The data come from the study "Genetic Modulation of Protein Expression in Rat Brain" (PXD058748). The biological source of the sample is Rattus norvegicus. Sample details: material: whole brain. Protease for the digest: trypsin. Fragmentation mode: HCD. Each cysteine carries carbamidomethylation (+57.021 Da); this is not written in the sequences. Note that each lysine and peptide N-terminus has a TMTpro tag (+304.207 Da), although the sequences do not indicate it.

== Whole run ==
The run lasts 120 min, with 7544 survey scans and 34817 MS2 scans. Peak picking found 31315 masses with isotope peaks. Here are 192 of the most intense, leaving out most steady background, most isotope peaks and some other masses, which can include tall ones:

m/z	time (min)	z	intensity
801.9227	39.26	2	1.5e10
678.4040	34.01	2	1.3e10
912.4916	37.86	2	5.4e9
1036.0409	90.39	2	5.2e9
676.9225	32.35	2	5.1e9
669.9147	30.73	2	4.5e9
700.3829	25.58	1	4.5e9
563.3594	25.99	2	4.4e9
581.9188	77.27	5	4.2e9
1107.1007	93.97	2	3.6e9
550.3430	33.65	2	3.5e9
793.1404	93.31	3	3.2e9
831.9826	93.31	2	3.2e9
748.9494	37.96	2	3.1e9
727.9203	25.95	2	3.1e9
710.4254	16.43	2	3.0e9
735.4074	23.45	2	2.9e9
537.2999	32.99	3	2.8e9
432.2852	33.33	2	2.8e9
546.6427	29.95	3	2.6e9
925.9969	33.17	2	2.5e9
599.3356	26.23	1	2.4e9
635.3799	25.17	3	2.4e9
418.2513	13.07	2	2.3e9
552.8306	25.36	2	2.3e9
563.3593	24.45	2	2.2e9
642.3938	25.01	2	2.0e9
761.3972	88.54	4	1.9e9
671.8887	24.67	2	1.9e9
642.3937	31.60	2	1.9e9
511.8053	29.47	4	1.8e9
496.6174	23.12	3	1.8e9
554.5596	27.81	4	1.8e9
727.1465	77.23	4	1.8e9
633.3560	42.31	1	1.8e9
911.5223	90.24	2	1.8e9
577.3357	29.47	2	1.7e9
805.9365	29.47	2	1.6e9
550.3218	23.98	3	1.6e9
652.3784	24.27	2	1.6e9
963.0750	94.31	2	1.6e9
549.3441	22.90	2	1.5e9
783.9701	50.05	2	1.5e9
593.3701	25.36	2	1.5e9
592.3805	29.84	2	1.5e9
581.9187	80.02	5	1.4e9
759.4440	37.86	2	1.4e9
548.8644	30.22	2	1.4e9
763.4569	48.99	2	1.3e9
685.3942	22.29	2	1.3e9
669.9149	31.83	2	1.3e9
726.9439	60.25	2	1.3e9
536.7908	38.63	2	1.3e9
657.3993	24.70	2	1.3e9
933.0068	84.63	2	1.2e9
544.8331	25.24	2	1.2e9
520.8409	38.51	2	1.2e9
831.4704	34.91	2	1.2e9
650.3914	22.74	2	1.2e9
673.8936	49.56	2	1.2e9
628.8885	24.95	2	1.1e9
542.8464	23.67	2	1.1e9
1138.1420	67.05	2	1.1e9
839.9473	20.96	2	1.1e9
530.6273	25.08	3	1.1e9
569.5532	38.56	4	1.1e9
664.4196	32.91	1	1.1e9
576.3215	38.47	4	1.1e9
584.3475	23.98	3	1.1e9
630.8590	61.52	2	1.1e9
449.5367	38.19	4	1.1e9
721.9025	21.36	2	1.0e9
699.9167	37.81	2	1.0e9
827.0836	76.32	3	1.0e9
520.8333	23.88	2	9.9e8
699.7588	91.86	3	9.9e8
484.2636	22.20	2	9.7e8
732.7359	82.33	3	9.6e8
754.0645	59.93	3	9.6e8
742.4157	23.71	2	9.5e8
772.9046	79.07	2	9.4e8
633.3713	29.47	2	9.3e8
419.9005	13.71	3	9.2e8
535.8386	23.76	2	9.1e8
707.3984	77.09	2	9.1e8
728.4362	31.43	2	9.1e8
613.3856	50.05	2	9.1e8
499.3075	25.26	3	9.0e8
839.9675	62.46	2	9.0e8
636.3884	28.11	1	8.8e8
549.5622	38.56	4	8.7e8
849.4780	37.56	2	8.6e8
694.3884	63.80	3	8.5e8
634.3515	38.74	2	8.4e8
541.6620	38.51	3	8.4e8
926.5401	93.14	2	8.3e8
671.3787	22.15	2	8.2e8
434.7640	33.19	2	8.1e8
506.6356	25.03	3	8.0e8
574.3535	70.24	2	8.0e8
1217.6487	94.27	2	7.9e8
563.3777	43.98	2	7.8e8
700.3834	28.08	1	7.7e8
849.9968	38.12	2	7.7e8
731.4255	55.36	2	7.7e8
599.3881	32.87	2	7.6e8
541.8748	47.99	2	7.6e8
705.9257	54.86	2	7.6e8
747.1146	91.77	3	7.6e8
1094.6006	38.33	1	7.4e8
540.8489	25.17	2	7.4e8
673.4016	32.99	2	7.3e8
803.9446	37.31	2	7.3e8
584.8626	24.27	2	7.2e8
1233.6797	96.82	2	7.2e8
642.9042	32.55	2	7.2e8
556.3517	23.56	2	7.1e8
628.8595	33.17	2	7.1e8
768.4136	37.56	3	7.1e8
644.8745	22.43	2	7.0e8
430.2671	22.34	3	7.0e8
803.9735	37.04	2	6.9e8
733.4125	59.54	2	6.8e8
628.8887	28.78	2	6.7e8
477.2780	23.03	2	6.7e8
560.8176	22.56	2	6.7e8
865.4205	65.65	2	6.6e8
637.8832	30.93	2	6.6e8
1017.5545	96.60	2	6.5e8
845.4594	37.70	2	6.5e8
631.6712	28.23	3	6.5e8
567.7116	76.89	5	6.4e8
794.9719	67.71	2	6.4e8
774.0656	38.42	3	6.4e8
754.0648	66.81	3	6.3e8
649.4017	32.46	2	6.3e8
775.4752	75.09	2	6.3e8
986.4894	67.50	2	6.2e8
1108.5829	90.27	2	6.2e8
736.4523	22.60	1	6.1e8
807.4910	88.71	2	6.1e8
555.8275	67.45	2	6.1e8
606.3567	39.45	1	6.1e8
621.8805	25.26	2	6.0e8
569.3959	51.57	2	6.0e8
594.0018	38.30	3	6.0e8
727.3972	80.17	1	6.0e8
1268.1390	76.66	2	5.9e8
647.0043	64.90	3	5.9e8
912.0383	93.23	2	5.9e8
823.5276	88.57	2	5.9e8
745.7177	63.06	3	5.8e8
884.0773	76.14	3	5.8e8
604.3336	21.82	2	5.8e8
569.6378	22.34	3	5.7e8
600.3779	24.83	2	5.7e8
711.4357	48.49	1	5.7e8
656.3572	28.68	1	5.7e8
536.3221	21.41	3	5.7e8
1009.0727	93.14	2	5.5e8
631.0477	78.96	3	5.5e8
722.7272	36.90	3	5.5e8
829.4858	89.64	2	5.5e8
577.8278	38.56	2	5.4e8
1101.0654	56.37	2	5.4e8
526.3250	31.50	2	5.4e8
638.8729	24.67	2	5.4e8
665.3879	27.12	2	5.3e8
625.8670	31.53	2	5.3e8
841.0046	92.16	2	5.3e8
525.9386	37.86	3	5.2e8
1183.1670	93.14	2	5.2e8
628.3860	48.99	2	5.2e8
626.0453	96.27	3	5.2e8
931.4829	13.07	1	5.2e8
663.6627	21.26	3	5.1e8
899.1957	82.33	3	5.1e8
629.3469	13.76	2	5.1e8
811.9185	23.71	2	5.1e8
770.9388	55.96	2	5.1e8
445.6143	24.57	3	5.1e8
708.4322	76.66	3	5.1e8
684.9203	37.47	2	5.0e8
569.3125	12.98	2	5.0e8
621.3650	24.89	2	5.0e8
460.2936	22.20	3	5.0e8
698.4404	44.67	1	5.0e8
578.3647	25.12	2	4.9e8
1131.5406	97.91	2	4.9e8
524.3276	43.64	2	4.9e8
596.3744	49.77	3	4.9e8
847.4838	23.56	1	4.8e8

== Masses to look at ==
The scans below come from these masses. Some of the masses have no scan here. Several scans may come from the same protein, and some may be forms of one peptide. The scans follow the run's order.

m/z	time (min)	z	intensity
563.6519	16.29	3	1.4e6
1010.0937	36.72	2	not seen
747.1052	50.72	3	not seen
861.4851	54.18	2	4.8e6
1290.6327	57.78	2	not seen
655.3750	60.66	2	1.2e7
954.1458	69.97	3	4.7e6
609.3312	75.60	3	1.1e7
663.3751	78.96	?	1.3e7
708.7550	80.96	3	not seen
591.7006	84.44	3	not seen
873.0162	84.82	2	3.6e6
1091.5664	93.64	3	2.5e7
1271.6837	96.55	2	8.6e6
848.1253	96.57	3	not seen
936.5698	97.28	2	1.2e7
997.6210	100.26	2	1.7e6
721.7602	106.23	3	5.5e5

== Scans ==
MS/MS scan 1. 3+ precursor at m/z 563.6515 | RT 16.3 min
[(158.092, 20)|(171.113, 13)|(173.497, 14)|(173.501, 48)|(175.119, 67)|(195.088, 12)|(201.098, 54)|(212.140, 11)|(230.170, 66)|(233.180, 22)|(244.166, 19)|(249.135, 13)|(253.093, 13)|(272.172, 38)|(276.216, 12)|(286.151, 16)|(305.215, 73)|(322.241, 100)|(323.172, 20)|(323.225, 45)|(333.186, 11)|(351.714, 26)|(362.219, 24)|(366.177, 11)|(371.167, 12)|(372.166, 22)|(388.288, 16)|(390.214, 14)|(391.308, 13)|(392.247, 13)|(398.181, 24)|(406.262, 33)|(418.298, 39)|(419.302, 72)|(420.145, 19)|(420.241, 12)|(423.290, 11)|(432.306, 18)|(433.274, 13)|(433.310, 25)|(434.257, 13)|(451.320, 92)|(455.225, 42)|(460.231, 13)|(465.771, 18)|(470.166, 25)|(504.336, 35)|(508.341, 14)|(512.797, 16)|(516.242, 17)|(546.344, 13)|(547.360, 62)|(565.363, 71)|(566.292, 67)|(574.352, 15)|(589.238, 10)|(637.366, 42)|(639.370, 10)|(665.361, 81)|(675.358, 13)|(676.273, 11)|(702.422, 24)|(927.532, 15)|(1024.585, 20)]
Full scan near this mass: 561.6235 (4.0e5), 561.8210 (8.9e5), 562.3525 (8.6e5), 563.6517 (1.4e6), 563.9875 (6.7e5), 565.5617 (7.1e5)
Identified fragments:
305.215 intact tag
323.172 int(PPQ)
351.714 y4 2+
406.262 b1
433.310 y1-H2O
451.320 y1
460.231 int(PPQH)
508.341 y2
512.797 y7 2+
565.363 y3
566.292 b2
637.366 a3
665.361 b3
702.422 y4
927.532 y6
1024.585 y7
Hits: {"TCVPPQHGGK": "99%"}
From: Adhesion G protein-coupled receptor B2 (Adgrb2, D3ZN99)

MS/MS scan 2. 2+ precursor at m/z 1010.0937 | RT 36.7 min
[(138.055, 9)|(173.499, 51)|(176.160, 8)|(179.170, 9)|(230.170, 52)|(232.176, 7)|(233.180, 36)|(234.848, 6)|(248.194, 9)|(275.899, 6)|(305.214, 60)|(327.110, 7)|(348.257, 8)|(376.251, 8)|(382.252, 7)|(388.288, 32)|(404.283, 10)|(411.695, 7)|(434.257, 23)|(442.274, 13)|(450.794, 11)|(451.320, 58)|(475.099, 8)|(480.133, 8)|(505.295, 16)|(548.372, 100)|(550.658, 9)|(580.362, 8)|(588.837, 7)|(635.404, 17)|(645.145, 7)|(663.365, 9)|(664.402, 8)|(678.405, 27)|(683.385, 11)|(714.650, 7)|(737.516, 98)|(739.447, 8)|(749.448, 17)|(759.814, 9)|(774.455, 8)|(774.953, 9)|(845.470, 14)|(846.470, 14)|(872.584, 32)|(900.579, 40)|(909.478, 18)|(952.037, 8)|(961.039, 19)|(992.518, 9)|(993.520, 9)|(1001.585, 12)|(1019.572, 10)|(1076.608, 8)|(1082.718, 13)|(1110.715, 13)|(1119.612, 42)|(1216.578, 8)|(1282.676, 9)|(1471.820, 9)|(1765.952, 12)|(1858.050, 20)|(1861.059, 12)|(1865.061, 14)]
Identified fragments:
305.214 intact tag
451.320 y1
548.372 y2
635.404 y3
737.516 b1
749.448 y4
872.584 a2
900.579 b2
909.478 y5
1001.585 parent-NH3 2+
1082.718 a4
1110.715 b4
1119.612 y7
1282.676 y8
1471.820 b7
Hits: {"KYPICNSPK": "99%"}
From: Receptor-type tyrosine-protein phosphatase zeta (Ptprz1, Q62656)

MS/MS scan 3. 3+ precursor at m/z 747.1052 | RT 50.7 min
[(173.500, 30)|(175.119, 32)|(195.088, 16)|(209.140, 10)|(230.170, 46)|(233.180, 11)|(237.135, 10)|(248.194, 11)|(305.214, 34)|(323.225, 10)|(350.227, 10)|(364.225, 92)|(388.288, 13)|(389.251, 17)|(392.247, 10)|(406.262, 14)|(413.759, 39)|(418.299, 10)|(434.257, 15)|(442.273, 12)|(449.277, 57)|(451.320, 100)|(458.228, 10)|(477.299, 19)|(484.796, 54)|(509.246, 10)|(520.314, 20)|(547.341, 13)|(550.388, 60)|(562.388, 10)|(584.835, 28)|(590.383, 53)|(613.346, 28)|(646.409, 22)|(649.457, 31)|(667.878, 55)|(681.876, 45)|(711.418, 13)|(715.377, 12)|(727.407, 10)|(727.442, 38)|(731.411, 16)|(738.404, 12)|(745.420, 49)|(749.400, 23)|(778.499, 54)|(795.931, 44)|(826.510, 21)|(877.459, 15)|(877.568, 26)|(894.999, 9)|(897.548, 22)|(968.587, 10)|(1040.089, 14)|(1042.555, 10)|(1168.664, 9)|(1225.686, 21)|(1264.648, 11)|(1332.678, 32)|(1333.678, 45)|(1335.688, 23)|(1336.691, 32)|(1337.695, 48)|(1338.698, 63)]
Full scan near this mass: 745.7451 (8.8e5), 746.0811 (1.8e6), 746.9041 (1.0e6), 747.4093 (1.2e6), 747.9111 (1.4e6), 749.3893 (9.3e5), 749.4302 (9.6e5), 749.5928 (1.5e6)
Identified fragments:
195.088 int(GH)
209.140 int(HV-CO)
237.135 int(HV)
305.214 intact tag
364.225 b4 2+
406.262 b1
413.759 b5 2+
449.277 b6 2+
451.320 y1
477.299 b2
484.796 b7 2+
520.314 b8 2+
550.388 y2
562.388 a3
584.835 b9 2+
590.383 b3
613.346 b10 2+
649.457 y3
681.876 b11 2+
727.442 b4
731.411 b12 2+
778.499 y4
795.931 b13 2+
826.510 b5
877.568 y5
894.999 b15 2+
897.548 b6
968.587 b7
1168.664 b9
1225.686 b10
Hits: {"TALHVAAAEGHVEVVK": "99%"}
From: Glutaminase kidney isoform, mitochondrial (Gls, P13264)

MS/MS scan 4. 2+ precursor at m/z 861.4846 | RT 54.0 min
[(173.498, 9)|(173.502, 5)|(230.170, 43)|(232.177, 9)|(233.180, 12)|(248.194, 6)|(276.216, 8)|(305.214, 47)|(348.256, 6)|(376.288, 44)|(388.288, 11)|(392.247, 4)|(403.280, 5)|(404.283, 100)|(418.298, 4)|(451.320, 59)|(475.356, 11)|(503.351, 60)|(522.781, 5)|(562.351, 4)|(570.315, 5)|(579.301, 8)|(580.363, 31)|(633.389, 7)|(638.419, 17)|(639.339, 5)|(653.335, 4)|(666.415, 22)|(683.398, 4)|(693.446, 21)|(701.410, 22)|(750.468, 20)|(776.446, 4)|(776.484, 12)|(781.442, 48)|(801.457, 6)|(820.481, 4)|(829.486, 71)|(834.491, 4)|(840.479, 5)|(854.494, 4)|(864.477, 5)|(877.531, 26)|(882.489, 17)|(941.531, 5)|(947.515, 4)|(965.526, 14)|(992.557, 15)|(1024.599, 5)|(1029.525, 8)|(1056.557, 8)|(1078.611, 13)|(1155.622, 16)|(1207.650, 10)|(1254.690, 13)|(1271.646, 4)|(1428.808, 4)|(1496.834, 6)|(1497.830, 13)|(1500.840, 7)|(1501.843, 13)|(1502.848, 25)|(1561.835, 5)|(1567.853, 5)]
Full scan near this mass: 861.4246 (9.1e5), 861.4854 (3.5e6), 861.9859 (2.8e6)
Identified fragments:
305.214 intact tag
376.288 a1
404.283 b1
451.320 y1
475.356 a2
503.351 b2
562.351 y2-H2O
580.363 y2
638.419 a3
666.415 b3
693.446 y3
776.484 y4-CH4SO
781.442 b4
829.486 parent-CH4SO 2+
840.479 y4
854.494 a5
864.477 b5-H2O
877.531 y5-CH4SO
882.489 b5
941.531 y5
965.526 b6-CH4SO
992.557 y6-CH4SO
1029.525 b6
1056.557 y6
1078.611 b7-CH4SO
1155.622 y7-CH4SO
1207.650 b8-CH4SO
1254.690 y8-CH4SO
1271.646 b8
Hits: {"VVYDTM(ox)IEK": "99%"}
From: Receptor-type tyrosine-protein phosphatase zeta (Ptprz1, Q62656)

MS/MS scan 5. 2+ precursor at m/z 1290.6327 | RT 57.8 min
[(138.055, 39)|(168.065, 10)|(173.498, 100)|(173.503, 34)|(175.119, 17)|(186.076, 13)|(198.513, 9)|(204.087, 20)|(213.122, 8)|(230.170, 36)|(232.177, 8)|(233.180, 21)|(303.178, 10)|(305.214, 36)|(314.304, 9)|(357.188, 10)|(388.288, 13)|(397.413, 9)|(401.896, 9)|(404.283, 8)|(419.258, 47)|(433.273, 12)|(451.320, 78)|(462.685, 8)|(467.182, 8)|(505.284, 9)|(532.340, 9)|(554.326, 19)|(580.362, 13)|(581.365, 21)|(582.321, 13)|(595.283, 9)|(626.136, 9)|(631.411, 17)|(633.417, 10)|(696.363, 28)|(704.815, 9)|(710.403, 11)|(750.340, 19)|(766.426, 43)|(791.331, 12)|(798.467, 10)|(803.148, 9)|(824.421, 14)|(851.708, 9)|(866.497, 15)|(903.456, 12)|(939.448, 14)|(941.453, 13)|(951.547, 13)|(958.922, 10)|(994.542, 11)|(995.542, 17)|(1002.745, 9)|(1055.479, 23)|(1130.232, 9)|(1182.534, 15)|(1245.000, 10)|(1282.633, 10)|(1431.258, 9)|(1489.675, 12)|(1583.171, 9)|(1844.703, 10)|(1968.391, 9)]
Identified fragments:
305.214 intact tag
419.258 b1
451.320 y1
554.326 a2
580.362 y2
582.321 b2
696.363 b3
766.426 y4
824.421 b4
939.448 b5
994.542 y6
1182.534 b7
Hits: {"NYNQDDQFSAVEVGEEK": "99%"}
From: Zinc finger FYVE domain-containing protein (Zfyve9, A6JYW0)

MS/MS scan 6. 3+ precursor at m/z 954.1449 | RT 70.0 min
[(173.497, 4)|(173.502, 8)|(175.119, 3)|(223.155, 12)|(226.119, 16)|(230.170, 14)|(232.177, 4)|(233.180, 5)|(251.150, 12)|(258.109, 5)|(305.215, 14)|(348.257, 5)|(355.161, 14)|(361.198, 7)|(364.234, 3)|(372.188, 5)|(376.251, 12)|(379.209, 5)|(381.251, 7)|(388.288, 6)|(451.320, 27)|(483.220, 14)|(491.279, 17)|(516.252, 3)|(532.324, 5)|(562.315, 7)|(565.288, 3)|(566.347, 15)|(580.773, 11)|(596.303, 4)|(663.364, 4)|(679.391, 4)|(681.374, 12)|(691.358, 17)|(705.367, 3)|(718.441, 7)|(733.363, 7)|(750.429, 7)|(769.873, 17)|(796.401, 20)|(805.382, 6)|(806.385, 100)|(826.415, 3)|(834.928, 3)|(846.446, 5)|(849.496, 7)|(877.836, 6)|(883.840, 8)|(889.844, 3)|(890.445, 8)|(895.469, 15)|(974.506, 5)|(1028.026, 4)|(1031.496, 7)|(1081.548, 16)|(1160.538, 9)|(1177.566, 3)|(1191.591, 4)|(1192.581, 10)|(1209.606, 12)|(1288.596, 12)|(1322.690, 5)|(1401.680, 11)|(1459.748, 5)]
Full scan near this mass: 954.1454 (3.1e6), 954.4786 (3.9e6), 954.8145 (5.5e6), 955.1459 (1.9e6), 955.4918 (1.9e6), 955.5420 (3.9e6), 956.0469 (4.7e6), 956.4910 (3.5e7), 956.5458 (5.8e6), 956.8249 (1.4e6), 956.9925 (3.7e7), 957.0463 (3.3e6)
Identified fragments:
223.155 int(IH-CO)
226.119 int(PQ)
251.150 int(IH)
258.109 int(QE)
305.215 intact tag
348.257 a1
355.161 int(PQE)
364.234 int(IHI)
376.251 b1
379.209 int(QIH)
451.320 y1
483.220 int(PQEQ)
491.279 b2
562.315 b3
565.288 int(HIQW)
566.347 y2
596.303 y7-H2O 2+
663.364 y3-H2O
681.374 y3
691.358 b4
733.363 int(PQEQIH)
769.873 b11 2+
796.401 y4
806.385 b5
826.415 b12 2+
890.445 b13 2+
895.469 y5
1028.026 y14 2+
1031.496 b7
1081.548 y6
1160.538 b8
1191.591 y7-H2O
1192.581 y7-NH3
1209.606 y7
1288.596 b9
1322.690 y8
1401.680 b10
1459.748 y9
Hits: {"ADAEDPQEQIHIQWVDDDK": "99%"}
From: Zinc finger FYVE domain-containing protein (Zfyve9, A6JYW0)

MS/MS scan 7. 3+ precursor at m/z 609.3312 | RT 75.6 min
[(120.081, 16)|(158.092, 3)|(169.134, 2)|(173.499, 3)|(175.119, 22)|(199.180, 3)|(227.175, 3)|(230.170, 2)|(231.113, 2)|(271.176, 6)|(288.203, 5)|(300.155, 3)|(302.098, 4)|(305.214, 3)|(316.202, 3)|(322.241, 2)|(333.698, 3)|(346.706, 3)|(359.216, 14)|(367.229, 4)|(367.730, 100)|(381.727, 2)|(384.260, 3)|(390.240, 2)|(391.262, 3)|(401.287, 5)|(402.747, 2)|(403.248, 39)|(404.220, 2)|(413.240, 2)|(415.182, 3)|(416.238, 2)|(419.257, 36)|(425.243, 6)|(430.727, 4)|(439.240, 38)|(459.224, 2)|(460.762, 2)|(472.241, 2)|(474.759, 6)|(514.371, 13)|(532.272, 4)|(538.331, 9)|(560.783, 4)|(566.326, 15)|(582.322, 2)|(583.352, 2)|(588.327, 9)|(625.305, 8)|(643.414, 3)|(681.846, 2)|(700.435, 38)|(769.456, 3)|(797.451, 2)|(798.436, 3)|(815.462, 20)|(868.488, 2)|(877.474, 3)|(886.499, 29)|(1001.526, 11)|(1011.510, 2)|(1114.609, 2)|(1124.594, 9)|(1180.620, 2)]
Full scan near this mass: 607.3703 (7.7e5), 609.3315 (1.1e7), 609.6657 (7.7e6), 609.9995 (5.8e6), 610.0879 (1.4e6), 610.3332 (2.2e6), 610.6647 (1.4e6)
Identified fragments:
120.081 F immonium
158.092 y1-NH3
175.119 y1
271.176 y2-NH3
288.203 y2
300.155 int(LDA)
305.214 intact tag
384.260 y3-NH3
391.262 a1
401.287 y3
413.240 int(GELL)
419.257 b1
514.371 y4
538.331 a2
566.326 b2
643.414 y5
700.435 y6
797.451 y7-NH3
868.488 y8-NH3
877.474 b5-CH4SO
Hits: {"NFM(ox)LDANGELLIR": "99%"}
From: Contactin-1 (Cntn1, Q63198)

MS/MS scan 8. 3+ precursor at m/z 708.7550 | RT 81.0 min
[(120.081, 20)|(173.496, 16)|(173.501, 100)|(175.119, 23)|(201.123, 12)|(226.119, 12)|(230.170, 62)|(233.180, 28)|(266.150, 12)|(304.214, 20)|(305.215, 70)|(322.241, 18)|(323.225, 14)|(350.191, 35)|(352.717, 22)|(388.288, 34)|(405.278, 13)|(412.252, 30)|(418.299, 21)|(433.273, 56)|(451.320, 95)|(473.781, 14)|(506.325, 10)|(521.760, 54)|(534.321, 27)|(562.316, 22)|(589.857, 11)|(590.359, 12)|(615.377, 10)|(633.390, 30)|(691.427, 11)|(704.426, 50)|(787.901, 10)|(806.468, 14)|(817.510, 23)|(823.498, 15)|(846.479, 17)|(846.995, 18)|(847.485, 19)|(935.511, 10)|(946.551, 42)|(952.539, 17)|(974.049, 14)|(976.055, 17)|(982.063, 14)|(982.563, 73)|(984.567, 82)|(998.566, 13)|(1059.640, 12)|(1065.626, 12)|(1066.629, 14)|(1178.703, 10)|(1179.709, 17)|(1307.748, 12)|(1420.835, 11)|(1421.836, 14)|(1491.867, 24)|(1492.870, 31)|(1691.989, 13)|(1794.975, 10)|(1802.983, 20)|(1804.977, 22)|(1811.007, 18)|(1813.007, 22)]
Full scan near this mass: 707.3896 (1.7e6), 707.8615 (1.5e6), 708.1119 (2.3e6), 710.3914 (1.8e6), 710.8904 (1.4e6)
Identified fragments:
304.214 y2 2+
305.215 intact tag
405.278 a1
412.252 y4 2+
433.273 b1
451.320 y1
506.325 a2
534.321 b2
589.857 y7 2+
590.359 y7 2+ 13C
615.377 b3-H2O
633.390 b3
704.426 b4
806.468 y4-NH3
817.510 b5
823.498 y4
935.511 y5-NH3
946.551 b6
952.539 y5
1059.640 b7
1065.626 y6
1066.629 y6 13C
1178.703 y7
1307.748 y8
1420.835 y9
1421.836 y9 13C
1491.867 y10
1492.870 y10 13C
1691.989 y12
Hits: {"QTVALELLESERK": "99%"}
From: Rho guanine nucleotide exchange factor 33 (Arhgef33, A0ABK0L5X8)

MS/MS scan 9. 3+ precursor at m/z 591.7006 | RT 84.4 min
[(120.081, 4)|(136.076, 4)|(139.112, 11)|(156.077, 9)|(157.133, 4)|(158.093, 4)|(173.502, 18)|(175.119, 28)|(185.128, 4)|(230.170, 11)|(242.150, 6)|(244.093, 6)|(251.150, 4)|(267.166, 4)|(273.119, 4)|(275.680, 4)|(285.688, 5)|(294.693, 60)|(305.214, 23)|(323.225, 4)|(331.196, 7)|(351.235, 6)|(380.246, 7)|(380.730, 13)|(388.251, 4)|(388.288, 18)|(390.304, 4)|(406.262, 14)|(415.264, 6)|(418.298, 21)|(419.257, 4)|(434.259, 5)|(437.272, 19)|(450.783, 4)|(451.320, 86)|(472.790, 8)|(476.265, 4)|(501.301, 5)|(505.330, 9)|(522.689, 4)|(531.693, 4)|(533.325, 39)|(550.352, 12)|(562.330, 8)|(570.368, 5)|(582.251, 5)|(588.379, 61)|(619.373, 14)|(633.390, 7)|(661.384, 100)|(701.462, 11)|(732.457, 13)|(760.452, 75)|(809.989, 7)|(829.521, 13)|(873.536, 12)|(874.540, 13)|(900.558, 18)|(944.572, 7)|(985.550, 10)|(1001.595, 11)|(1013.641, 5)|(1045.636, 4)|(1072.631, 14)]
Identified fragments:
157.133 int(IA-CO)
185.128 int(IA)
242.150 int(IAG)
244.093 int(DQ)
251.150 int(IH)
294.693 y2 2+
305.214 intact tag
351.235 y3 2+
390.304 a1
415.264 y5 2+
418.298 b1
450.783 y6 2+
451.320 y1
505.330 a2
533.325 b2
570.368 y2-H2O
588.379 y2
633.390 a3
661.384 b3
701.462 y3
732.457 a4
760.452 b4
829.521 y5
873.536 b5
874.540 b5 13C
900.558 y6
944.572 b6
1001.595 b7
1013.641 y7
1072.631 b8
Hits: {"LDQVIAGAIHK": "99%"}
From: Modulator of apoptosis 1 (Moap1, Q5BJV6)

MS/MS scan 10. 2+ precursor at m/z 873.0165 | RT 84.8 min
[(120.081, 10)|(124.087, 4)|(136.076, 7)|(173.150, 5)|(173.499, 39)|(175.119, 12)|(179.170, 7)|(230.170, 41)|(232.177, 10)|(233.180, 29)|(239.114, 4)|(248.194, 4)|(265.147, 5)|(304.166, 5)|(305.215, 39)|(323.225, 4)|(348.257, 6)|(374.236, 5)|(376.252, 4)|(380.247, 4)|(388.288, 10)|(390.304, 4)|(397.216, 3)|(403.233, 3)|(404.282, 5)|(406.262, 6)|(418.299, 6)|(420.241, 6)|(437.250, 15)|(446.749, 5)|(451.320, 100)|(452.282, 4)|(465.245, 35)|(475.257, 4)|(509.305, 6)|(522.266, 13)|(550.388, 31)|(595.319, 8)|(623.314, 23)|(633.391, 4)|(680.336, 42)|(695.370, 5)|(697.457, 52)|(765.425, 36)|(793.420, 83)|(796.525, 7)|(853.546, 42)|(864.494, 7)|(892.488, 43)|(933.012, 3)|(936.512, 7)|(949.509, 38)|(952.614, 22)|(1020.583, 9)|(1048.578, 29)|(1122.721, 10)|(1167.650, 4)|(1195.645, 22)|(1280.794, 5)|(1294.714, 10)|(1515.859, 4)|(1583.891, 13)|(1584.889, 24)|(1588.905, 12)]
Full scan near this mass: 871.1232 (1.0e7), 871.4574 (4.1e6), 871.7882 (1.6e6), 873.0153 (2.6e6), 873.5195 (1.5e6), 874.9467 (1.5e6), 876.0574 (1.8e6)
Identified fragments:
120.081 F immonium
304.166 int(GVF)
305.215 intact tag
403.233 int(VGVF)
437.250 a1
451.320 y1
465.245 b1
522.266 b2
550.388 y2
595.319 a3
623.314 b3
680.336 b4
697.457 y3
765.425 a5
793.420 b5
796.525 y4
853.546 y5
864.494 a6
892.488 b6
949.509 b7
952.614 y6
1020.583 a8
1048.578 b8
1122.721 y8
1167.650 a9
1195.645 b9
1280.794 y10
1294.714 b10
Hits: {"CGTGIVGVFVK": "99%"}
From: PDZ and LIM domain protein 1 (Pdlim1, P52944)

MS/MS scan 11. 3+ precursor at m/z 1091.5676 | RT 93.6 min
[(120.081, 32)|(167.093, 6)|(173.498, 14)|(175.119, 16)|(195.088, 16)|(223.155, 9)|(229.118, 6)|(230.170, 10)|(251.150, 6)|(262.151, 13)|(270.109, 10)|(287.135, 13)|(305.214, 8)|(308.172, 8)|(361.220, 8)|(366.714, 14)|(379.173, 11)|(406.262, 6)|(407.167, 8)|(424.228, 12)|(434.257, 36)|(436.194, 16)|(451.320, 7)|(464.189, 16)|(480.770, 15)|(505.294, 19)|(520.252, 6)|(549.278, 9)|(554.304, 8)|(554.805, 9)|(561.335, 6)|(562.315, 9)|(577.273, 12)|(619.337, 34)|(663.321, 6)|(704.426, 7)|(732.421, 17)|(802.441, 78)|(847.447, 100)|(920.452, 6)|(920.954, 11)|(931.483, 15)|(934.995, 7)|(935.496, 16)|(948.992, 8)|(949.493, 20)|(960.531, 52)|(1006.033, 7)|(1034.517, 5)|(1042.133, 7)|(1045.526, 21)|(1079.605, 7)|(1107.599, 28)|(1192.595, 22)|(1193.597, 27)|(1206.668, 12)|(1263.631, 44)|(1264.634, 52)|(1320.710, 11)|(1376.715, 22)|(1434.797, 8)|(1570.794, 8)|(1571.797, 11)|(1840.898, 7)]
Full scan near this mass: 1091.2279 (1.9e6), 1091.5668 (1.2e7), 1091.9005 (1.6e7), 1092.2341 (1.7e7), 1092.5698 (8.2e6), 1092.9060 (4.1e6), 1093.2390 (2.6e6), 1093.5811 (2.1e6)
Identified fragments:
120.081 F immonium
167.093 int(GH-CO)
175.119 y1
195.088 int(GH)
223.155 int(HI-CO)
229.118 int(ID)
251.150 int(HI)
262.151 y2
270.109 int(GPD)
305.214 intact tag
308.172 int(GHI)
361.220 y3
406.262 a1
407.167 int(PDGH)
434.257 b1
505.294 b2
520.252 int(PDGHI)
561.335 y5
562.315 b3
619.337 b4
704.426 a5
732.421 b5
802.441 y8
847.447 b6
920.452 y18 2+
920.954 y18 2+ 13C
931.483 y9
948.992 b17 2+
960.531 b7
1045.526 y10
1079.605 a8
1107.599 b8
1192.595 y11
1193.597 y11 13C
1206.668 b9
1263.631 y12
1264.634 y12 13C
1320.710 b11
1376.715 y13
1570.794 y15
1571.797 y15 13C
Hits: {"EAGGIDLFVGGIGPDGHIAFNEPGSSLVSR": "99%"}
From: Glucosamine-6-phosphate isomerase (Gnpda2, F7FL82)

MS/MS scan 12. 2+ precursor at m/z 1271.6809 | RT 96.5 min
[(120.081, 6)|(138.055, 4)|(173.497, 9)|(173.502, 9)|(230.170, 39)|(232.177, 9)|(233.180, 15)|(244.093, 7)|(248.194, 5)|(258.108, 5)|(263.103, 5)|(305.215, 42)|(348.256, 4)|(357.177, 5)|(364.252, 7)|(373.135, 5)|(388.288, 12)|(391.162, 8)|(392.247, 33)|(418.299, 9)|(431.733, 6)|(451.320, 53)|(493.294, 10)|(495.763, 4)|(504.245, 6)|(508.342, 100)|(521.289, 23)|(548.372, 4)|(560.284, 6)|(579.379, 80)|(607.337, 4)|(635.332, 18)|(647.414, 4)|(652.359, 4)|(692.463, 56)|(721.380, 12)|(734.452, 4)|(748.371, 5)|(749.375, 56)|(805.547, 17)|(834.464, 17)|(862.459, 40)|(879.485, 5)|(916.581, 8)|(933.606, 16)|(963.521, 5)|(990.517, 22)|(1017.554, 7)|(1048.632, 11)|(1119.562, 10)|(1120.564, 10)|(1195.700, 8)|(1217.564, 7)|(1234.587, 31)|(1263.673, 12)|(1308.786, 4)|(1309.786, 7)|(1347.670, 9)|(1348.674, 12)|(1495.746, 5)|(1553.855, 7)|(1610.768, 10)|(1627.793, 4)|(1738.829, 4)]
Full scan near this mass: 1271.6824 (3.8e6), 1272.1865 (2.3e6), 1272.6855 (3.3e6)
Identified fragments:
120.081 F immonium
244.093 int(EN)
258.108 int(QE)
263.103 int(FD)
305.215 intact tag
357.177 int(DQI)
364.252 a1
373.135 int(QED)
391.162 int(FDQ)
392.247 b1
451.320 y1
493.294 a2
504.245 int(LFDQ)
508.342 y2
521.289 b2
579.379 y3
607.337 a3
635.332 b3
692.463 y4
721.380 a4
749.375 b4
805.547 y5
834.464 a5
862.459 b5
916.581 y6-NH3
933.606 y6
990.517 b6
1048.632 y7
1119.562 b7
1120.564 b7 13C
1195.700 y8
1217.564 b8-NH3
1234.587 b8
1308.786 y9
1347.670 b9
1348.674 b9 13C
Hits: {"SENNLQEDLFDQILAGK": "99%"}
From: Serine/threonine-protein kinase DCLK2 (Dclk2, Q5MPA9)

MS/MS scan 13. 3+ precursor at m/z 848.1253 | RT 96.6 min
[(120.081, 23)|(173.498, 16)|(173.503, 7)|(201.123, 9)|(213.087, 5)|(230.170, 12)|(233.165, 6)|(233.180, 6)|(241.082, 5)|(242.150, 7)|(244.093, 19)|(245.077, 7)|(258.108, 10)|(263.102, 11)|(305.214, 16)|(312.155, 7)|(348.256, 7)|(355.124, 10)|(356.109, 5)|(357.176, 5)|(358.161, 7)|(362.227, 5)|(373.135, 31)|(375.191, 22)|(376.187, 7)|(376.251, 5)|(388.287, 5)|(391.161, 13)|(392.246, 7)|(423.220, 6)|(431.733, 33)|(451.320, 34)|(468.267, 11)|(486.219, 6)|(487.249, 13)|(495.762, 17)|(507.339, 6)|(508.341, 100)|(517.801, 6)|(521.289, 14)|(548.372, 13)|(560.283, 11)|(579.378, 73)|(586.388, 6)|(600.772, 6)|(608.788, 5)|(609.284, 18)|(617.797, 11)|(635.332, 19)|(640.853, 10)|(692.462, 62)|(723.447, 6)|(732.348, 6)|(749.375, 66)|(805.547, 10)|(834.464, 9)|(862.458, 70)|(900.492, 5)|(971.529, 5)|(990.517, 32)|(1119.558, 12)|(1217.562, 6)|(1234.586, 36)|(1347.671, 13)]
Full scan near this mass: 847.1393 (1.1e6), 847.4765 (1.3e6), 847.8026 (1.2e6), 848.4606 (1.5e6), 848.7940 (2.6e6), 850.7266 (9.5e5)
Same neutral mass as scan 12, in a different charge state and at about the same time. The peaks in common include that scan's b7, b8, b9, y1, y2, y3, y4 and y5.
Identified fragments:
120.081 F immonium
242.150 int(LQ)
244.093 int(EN)
245.077 int(ED)
258.108 int(QE)
263.102 int(FD)
305.214 intact tag
355.124 int(QED-H2O)
357.176 int(DQI)
358.161 int(EDL)
373.135 int(QED)
376.187 int(DLF)
391.161 int(FDQ)
392.246 b1
451.320 y1
486.219 int(LQED)
508.341 y2
521.289 b2
579.378 y3
635.332 b3
692.462 y4
732.348 b4-NH3
749.375 b4
805.547 y5
834.464 a5
862.458 b5
990.517 b6
1119.558 b7
1217.562 b8-NH3
1234.586 b8
1347.671 b9
Hits: {"SENNLQEDLFDQILAGK": "99%"}
From: Serine/threonine-protein kinase DCLK2 (Dclk2, Q5MPA9)

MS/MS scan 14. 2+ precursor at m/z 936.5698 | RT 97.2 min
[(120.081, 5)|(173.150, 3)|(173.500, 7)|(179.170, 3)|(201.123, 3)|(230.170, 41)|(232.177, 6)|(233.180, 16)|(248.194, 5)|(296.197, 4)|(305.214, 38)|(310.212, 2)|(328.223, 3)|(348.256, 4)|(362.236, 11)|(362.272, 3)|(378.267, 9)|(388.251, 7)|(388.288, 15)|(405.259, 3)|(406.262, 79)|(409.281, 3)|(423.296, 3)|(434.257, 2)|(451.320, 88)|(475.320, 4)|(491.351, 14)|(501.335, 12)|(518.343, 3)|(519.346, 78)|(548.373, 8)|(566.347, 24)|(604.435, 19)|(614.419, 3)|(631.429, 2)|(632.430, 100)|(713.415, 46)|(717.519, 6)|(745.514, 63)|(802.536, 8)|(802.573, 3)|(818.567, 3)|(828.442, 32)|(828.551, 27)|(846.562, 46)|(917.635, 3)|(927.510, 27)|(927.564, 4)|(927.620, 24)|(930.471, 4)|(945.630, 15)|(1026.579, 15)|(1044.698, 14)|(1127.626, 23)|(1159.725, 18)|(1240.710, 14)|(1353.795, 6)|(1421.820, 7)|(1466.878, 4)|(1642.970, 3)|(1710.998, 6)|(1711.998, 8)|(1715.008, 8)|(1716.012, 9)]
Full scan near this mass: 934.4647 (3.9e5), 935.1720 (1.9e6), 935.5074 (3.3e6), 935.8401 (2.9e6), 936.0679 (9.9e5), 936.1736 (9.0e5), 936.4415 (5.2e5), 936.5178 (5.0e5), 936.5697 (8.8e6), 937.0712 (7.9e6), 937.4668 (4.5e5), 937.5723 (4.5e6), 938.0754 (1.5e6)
Identified fragments:
120.081 F immonium
201.123 int(TV)
305.214 intact tag
310.212 int(LLT-H2O)
328.223 int(LLT)
378.267 a1
406.262 b1
451.320 y1
491.351 a2
501.335 b2-H2O
519.346 b2
566.347 y2
604.435 a3
614.419 b3-H2O
632.430 b3
713.415 y3
717.519 a4
745.514 b4
818.567 a5
828.442 y4
828.551 b5-H2O
846.562 b5
917.635 a6
927.510 y5
927.564 parent-H2O 2+
927.620 b6-H2O
945.630 b6
1026.579 y6
1044.698 b7
1127.626 y7
1159.725 b8
1240.710 y8
1353.795 y9
1421.820 b10
1466.878 y10
Hits: {"TLLLTVVDFDK": "99%"}
From: Synaptotagmin-17 (Syt17, Q62807)

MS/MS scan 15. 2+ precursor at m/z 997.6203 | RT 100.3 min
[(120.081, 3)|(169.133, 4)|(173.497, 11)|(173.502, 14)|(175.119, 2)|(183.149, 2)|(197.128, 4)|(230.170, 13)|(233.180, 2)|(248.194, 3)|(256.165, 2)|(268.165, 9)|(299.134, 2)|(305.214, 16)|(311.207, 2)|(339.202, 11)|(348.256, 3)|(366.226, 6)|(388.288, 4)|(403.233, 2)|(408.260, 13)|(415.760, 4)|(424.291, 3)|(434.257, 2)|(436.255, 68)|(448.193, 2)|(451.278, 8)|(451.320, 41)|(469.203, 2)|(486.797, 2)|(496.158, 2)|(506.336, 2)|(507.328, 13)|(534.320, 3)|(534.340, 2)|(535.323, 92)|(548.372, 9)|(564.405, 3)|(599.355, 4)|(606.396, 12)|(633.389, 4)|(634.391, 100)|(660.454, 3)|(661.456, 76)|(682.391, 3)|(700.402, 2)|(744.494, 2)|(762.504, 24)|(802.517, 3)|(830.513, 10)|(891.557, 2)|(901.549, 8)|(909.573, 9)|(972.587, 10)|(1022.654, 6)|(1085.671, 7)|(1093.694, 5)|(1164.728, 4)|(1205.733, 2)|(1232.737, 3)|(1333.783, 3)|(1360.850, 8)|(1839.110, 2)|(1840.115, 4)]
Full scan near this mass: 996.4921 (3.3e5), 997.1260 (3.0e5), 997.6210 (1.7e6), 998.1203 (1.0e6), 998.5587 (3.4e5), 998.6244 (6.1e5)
Identified fragments:
120.081 F immonium
169.133 int(VP-CO)
197.128 int(VP)
256.165 int(AAL)
268.165 int(PVA)
305.214 intact tag
339.202 int(PVAA)
403.233 int(AALF)
408.260 a1
436.255 b1
451.320 y1
507.328 a2
535.323 b2
564.405 y2
599.355 int(PVAALF)
606.396 a3
634.391 b3
661.456 y3
744.494 y4-H2O
762.504 y4
802.517 a5
830.513 b5
891.557 y5-H2O
901.549 b6
909.573 y5
972.587 b7
1022.654 y6
1085.671 b8
1093.694 y7
1164.728 y8
1232.737 b9
1333.783 b10
1360.850 y10
Hits: {"MVVPVAALFTPLK": "99%"}
From: Protein transport protein SEC23 (Sec23a, F7F6X6)

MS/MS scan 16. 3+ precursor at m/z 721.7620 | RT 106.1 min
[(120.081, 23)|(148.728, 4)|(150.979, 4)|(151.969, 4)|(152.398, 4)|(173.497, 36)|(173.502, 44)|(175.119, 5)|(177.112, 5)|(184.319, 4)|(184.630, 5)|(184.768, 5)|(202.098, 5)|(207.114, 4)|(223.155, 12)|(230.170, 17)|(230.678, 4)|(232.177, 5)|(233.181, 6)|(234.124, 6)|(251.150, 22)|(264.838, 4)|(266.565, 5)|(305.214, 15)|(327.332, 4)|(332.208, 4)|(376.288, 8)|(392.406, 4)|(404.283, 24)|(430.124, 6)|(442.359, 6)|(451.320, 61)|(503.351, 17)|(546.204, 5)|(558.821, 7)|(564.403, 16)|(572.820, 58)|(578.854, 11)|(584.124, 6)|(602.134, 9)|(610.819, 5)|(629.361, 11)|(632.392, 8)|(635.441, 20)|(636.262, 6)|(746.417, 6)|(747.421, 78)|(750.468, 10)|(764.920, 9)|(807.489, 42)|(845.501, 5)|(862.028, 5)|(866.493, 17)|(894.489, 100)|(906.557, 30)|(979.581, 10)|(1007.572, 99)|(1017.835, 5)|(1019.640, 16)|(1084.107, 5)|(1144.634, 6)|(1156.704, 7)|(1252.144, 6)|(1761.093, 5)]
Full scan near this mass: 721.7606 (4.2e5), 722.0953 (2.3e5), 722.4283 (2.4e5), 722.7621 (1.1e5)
Identified fragments:
120.081 F immonium
223.155 int(IH-CO)
251.150 int(IH)
305.214 intact tag
376.288 a1
404.283 b1
451.320 y1
503.351 b2
564.403 y2
572.820 b7 2+
578.854 y8 2+
629.361 b8 2+
632.392 b3
635.441 y3
747.421 b4
750.468 y4
764.920 b11 2+
807.489 y5
866.493 a5
894.489 b5
906.557 y6
979.581 a6
1007.572 b6
1019.640 y7
1144.634 b7
1156.704 y8
Hits: {"VVEDFIHLVGDALK": "99%"}
From: Adhesion G protein-coupled receptor B2 (Adgrb2, D3ZN99)

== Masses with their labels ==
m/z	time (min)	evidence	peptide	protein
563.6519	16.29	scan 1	TCVPPQHGGK	Adgrb2
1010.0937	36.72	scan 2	KYPICNSPK	Ptprz1
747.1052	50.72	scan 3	TALHVAAAEGHVEVVK	Gls
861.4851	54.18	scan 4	VVYDTM(ox)IEK	Ptprz1
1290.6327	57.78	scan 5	NYNQDDQFSAVEVGEEK	Zfyve9
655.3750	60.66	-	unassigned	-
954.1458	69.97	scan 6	ADAEDPQEQIHIQWVDDDK	Zfyve9
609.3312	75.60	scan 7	NFM(ox)LDANGELLIR	Cntn1
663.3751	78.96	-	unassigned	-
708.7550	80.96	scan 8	QTVALELLESERK	Arhgef33
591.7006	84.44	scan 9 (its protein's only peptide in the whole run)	LDQVIAGAIHK	Moap1 (rests on one peptide)
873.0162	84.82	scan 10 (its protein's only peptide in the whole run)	CGTGIVGVFVK	Pdlim1 (rests on one peptide)
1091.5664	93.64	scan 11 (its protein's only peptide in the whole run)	EAGGIDLFVGGIGPDGHIAFNEPGSSLVSR	Gnpda2 (rests on one peptide)
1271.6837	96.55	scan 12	SENNLQEDLFDQILAGK	Dclk2
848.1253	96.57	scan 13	SENNLQEDLFDQILAGK	Dclk2
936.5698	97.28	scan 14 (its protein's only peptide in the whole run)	TLLLTVVDFDK	Syt17 (rests on one peptide)
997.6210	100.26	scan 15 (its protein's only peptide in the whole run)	MVVPVAALFTPLK	Sec23a (rests on one peptide)
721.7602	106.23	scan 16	VVEDFIHLVGDALK	Adgrb2

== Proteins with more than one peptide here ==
- Scans 1 and 16: 2 peptides of Adhesion G protein-coupled receptor B2 (Adgrb2, D3ZN99). These scans cover residues 380-389 and 687-700 of its 1560 residues.
- Scans 2 and 4: 2 peptides of Receptor-type tyrosine-protein phosphatase zeta (Ptprz1, Q62656). These scans cover residues 52-60 and 337-345 of its 2316 residues.
- Scans 5 and 6: 2 peptides of Zinc finger FYVE domain-containing protein (Zfyve9, A6JYW0). These scans cover residues 119-135 and 1228-1246 of its 1398 residues.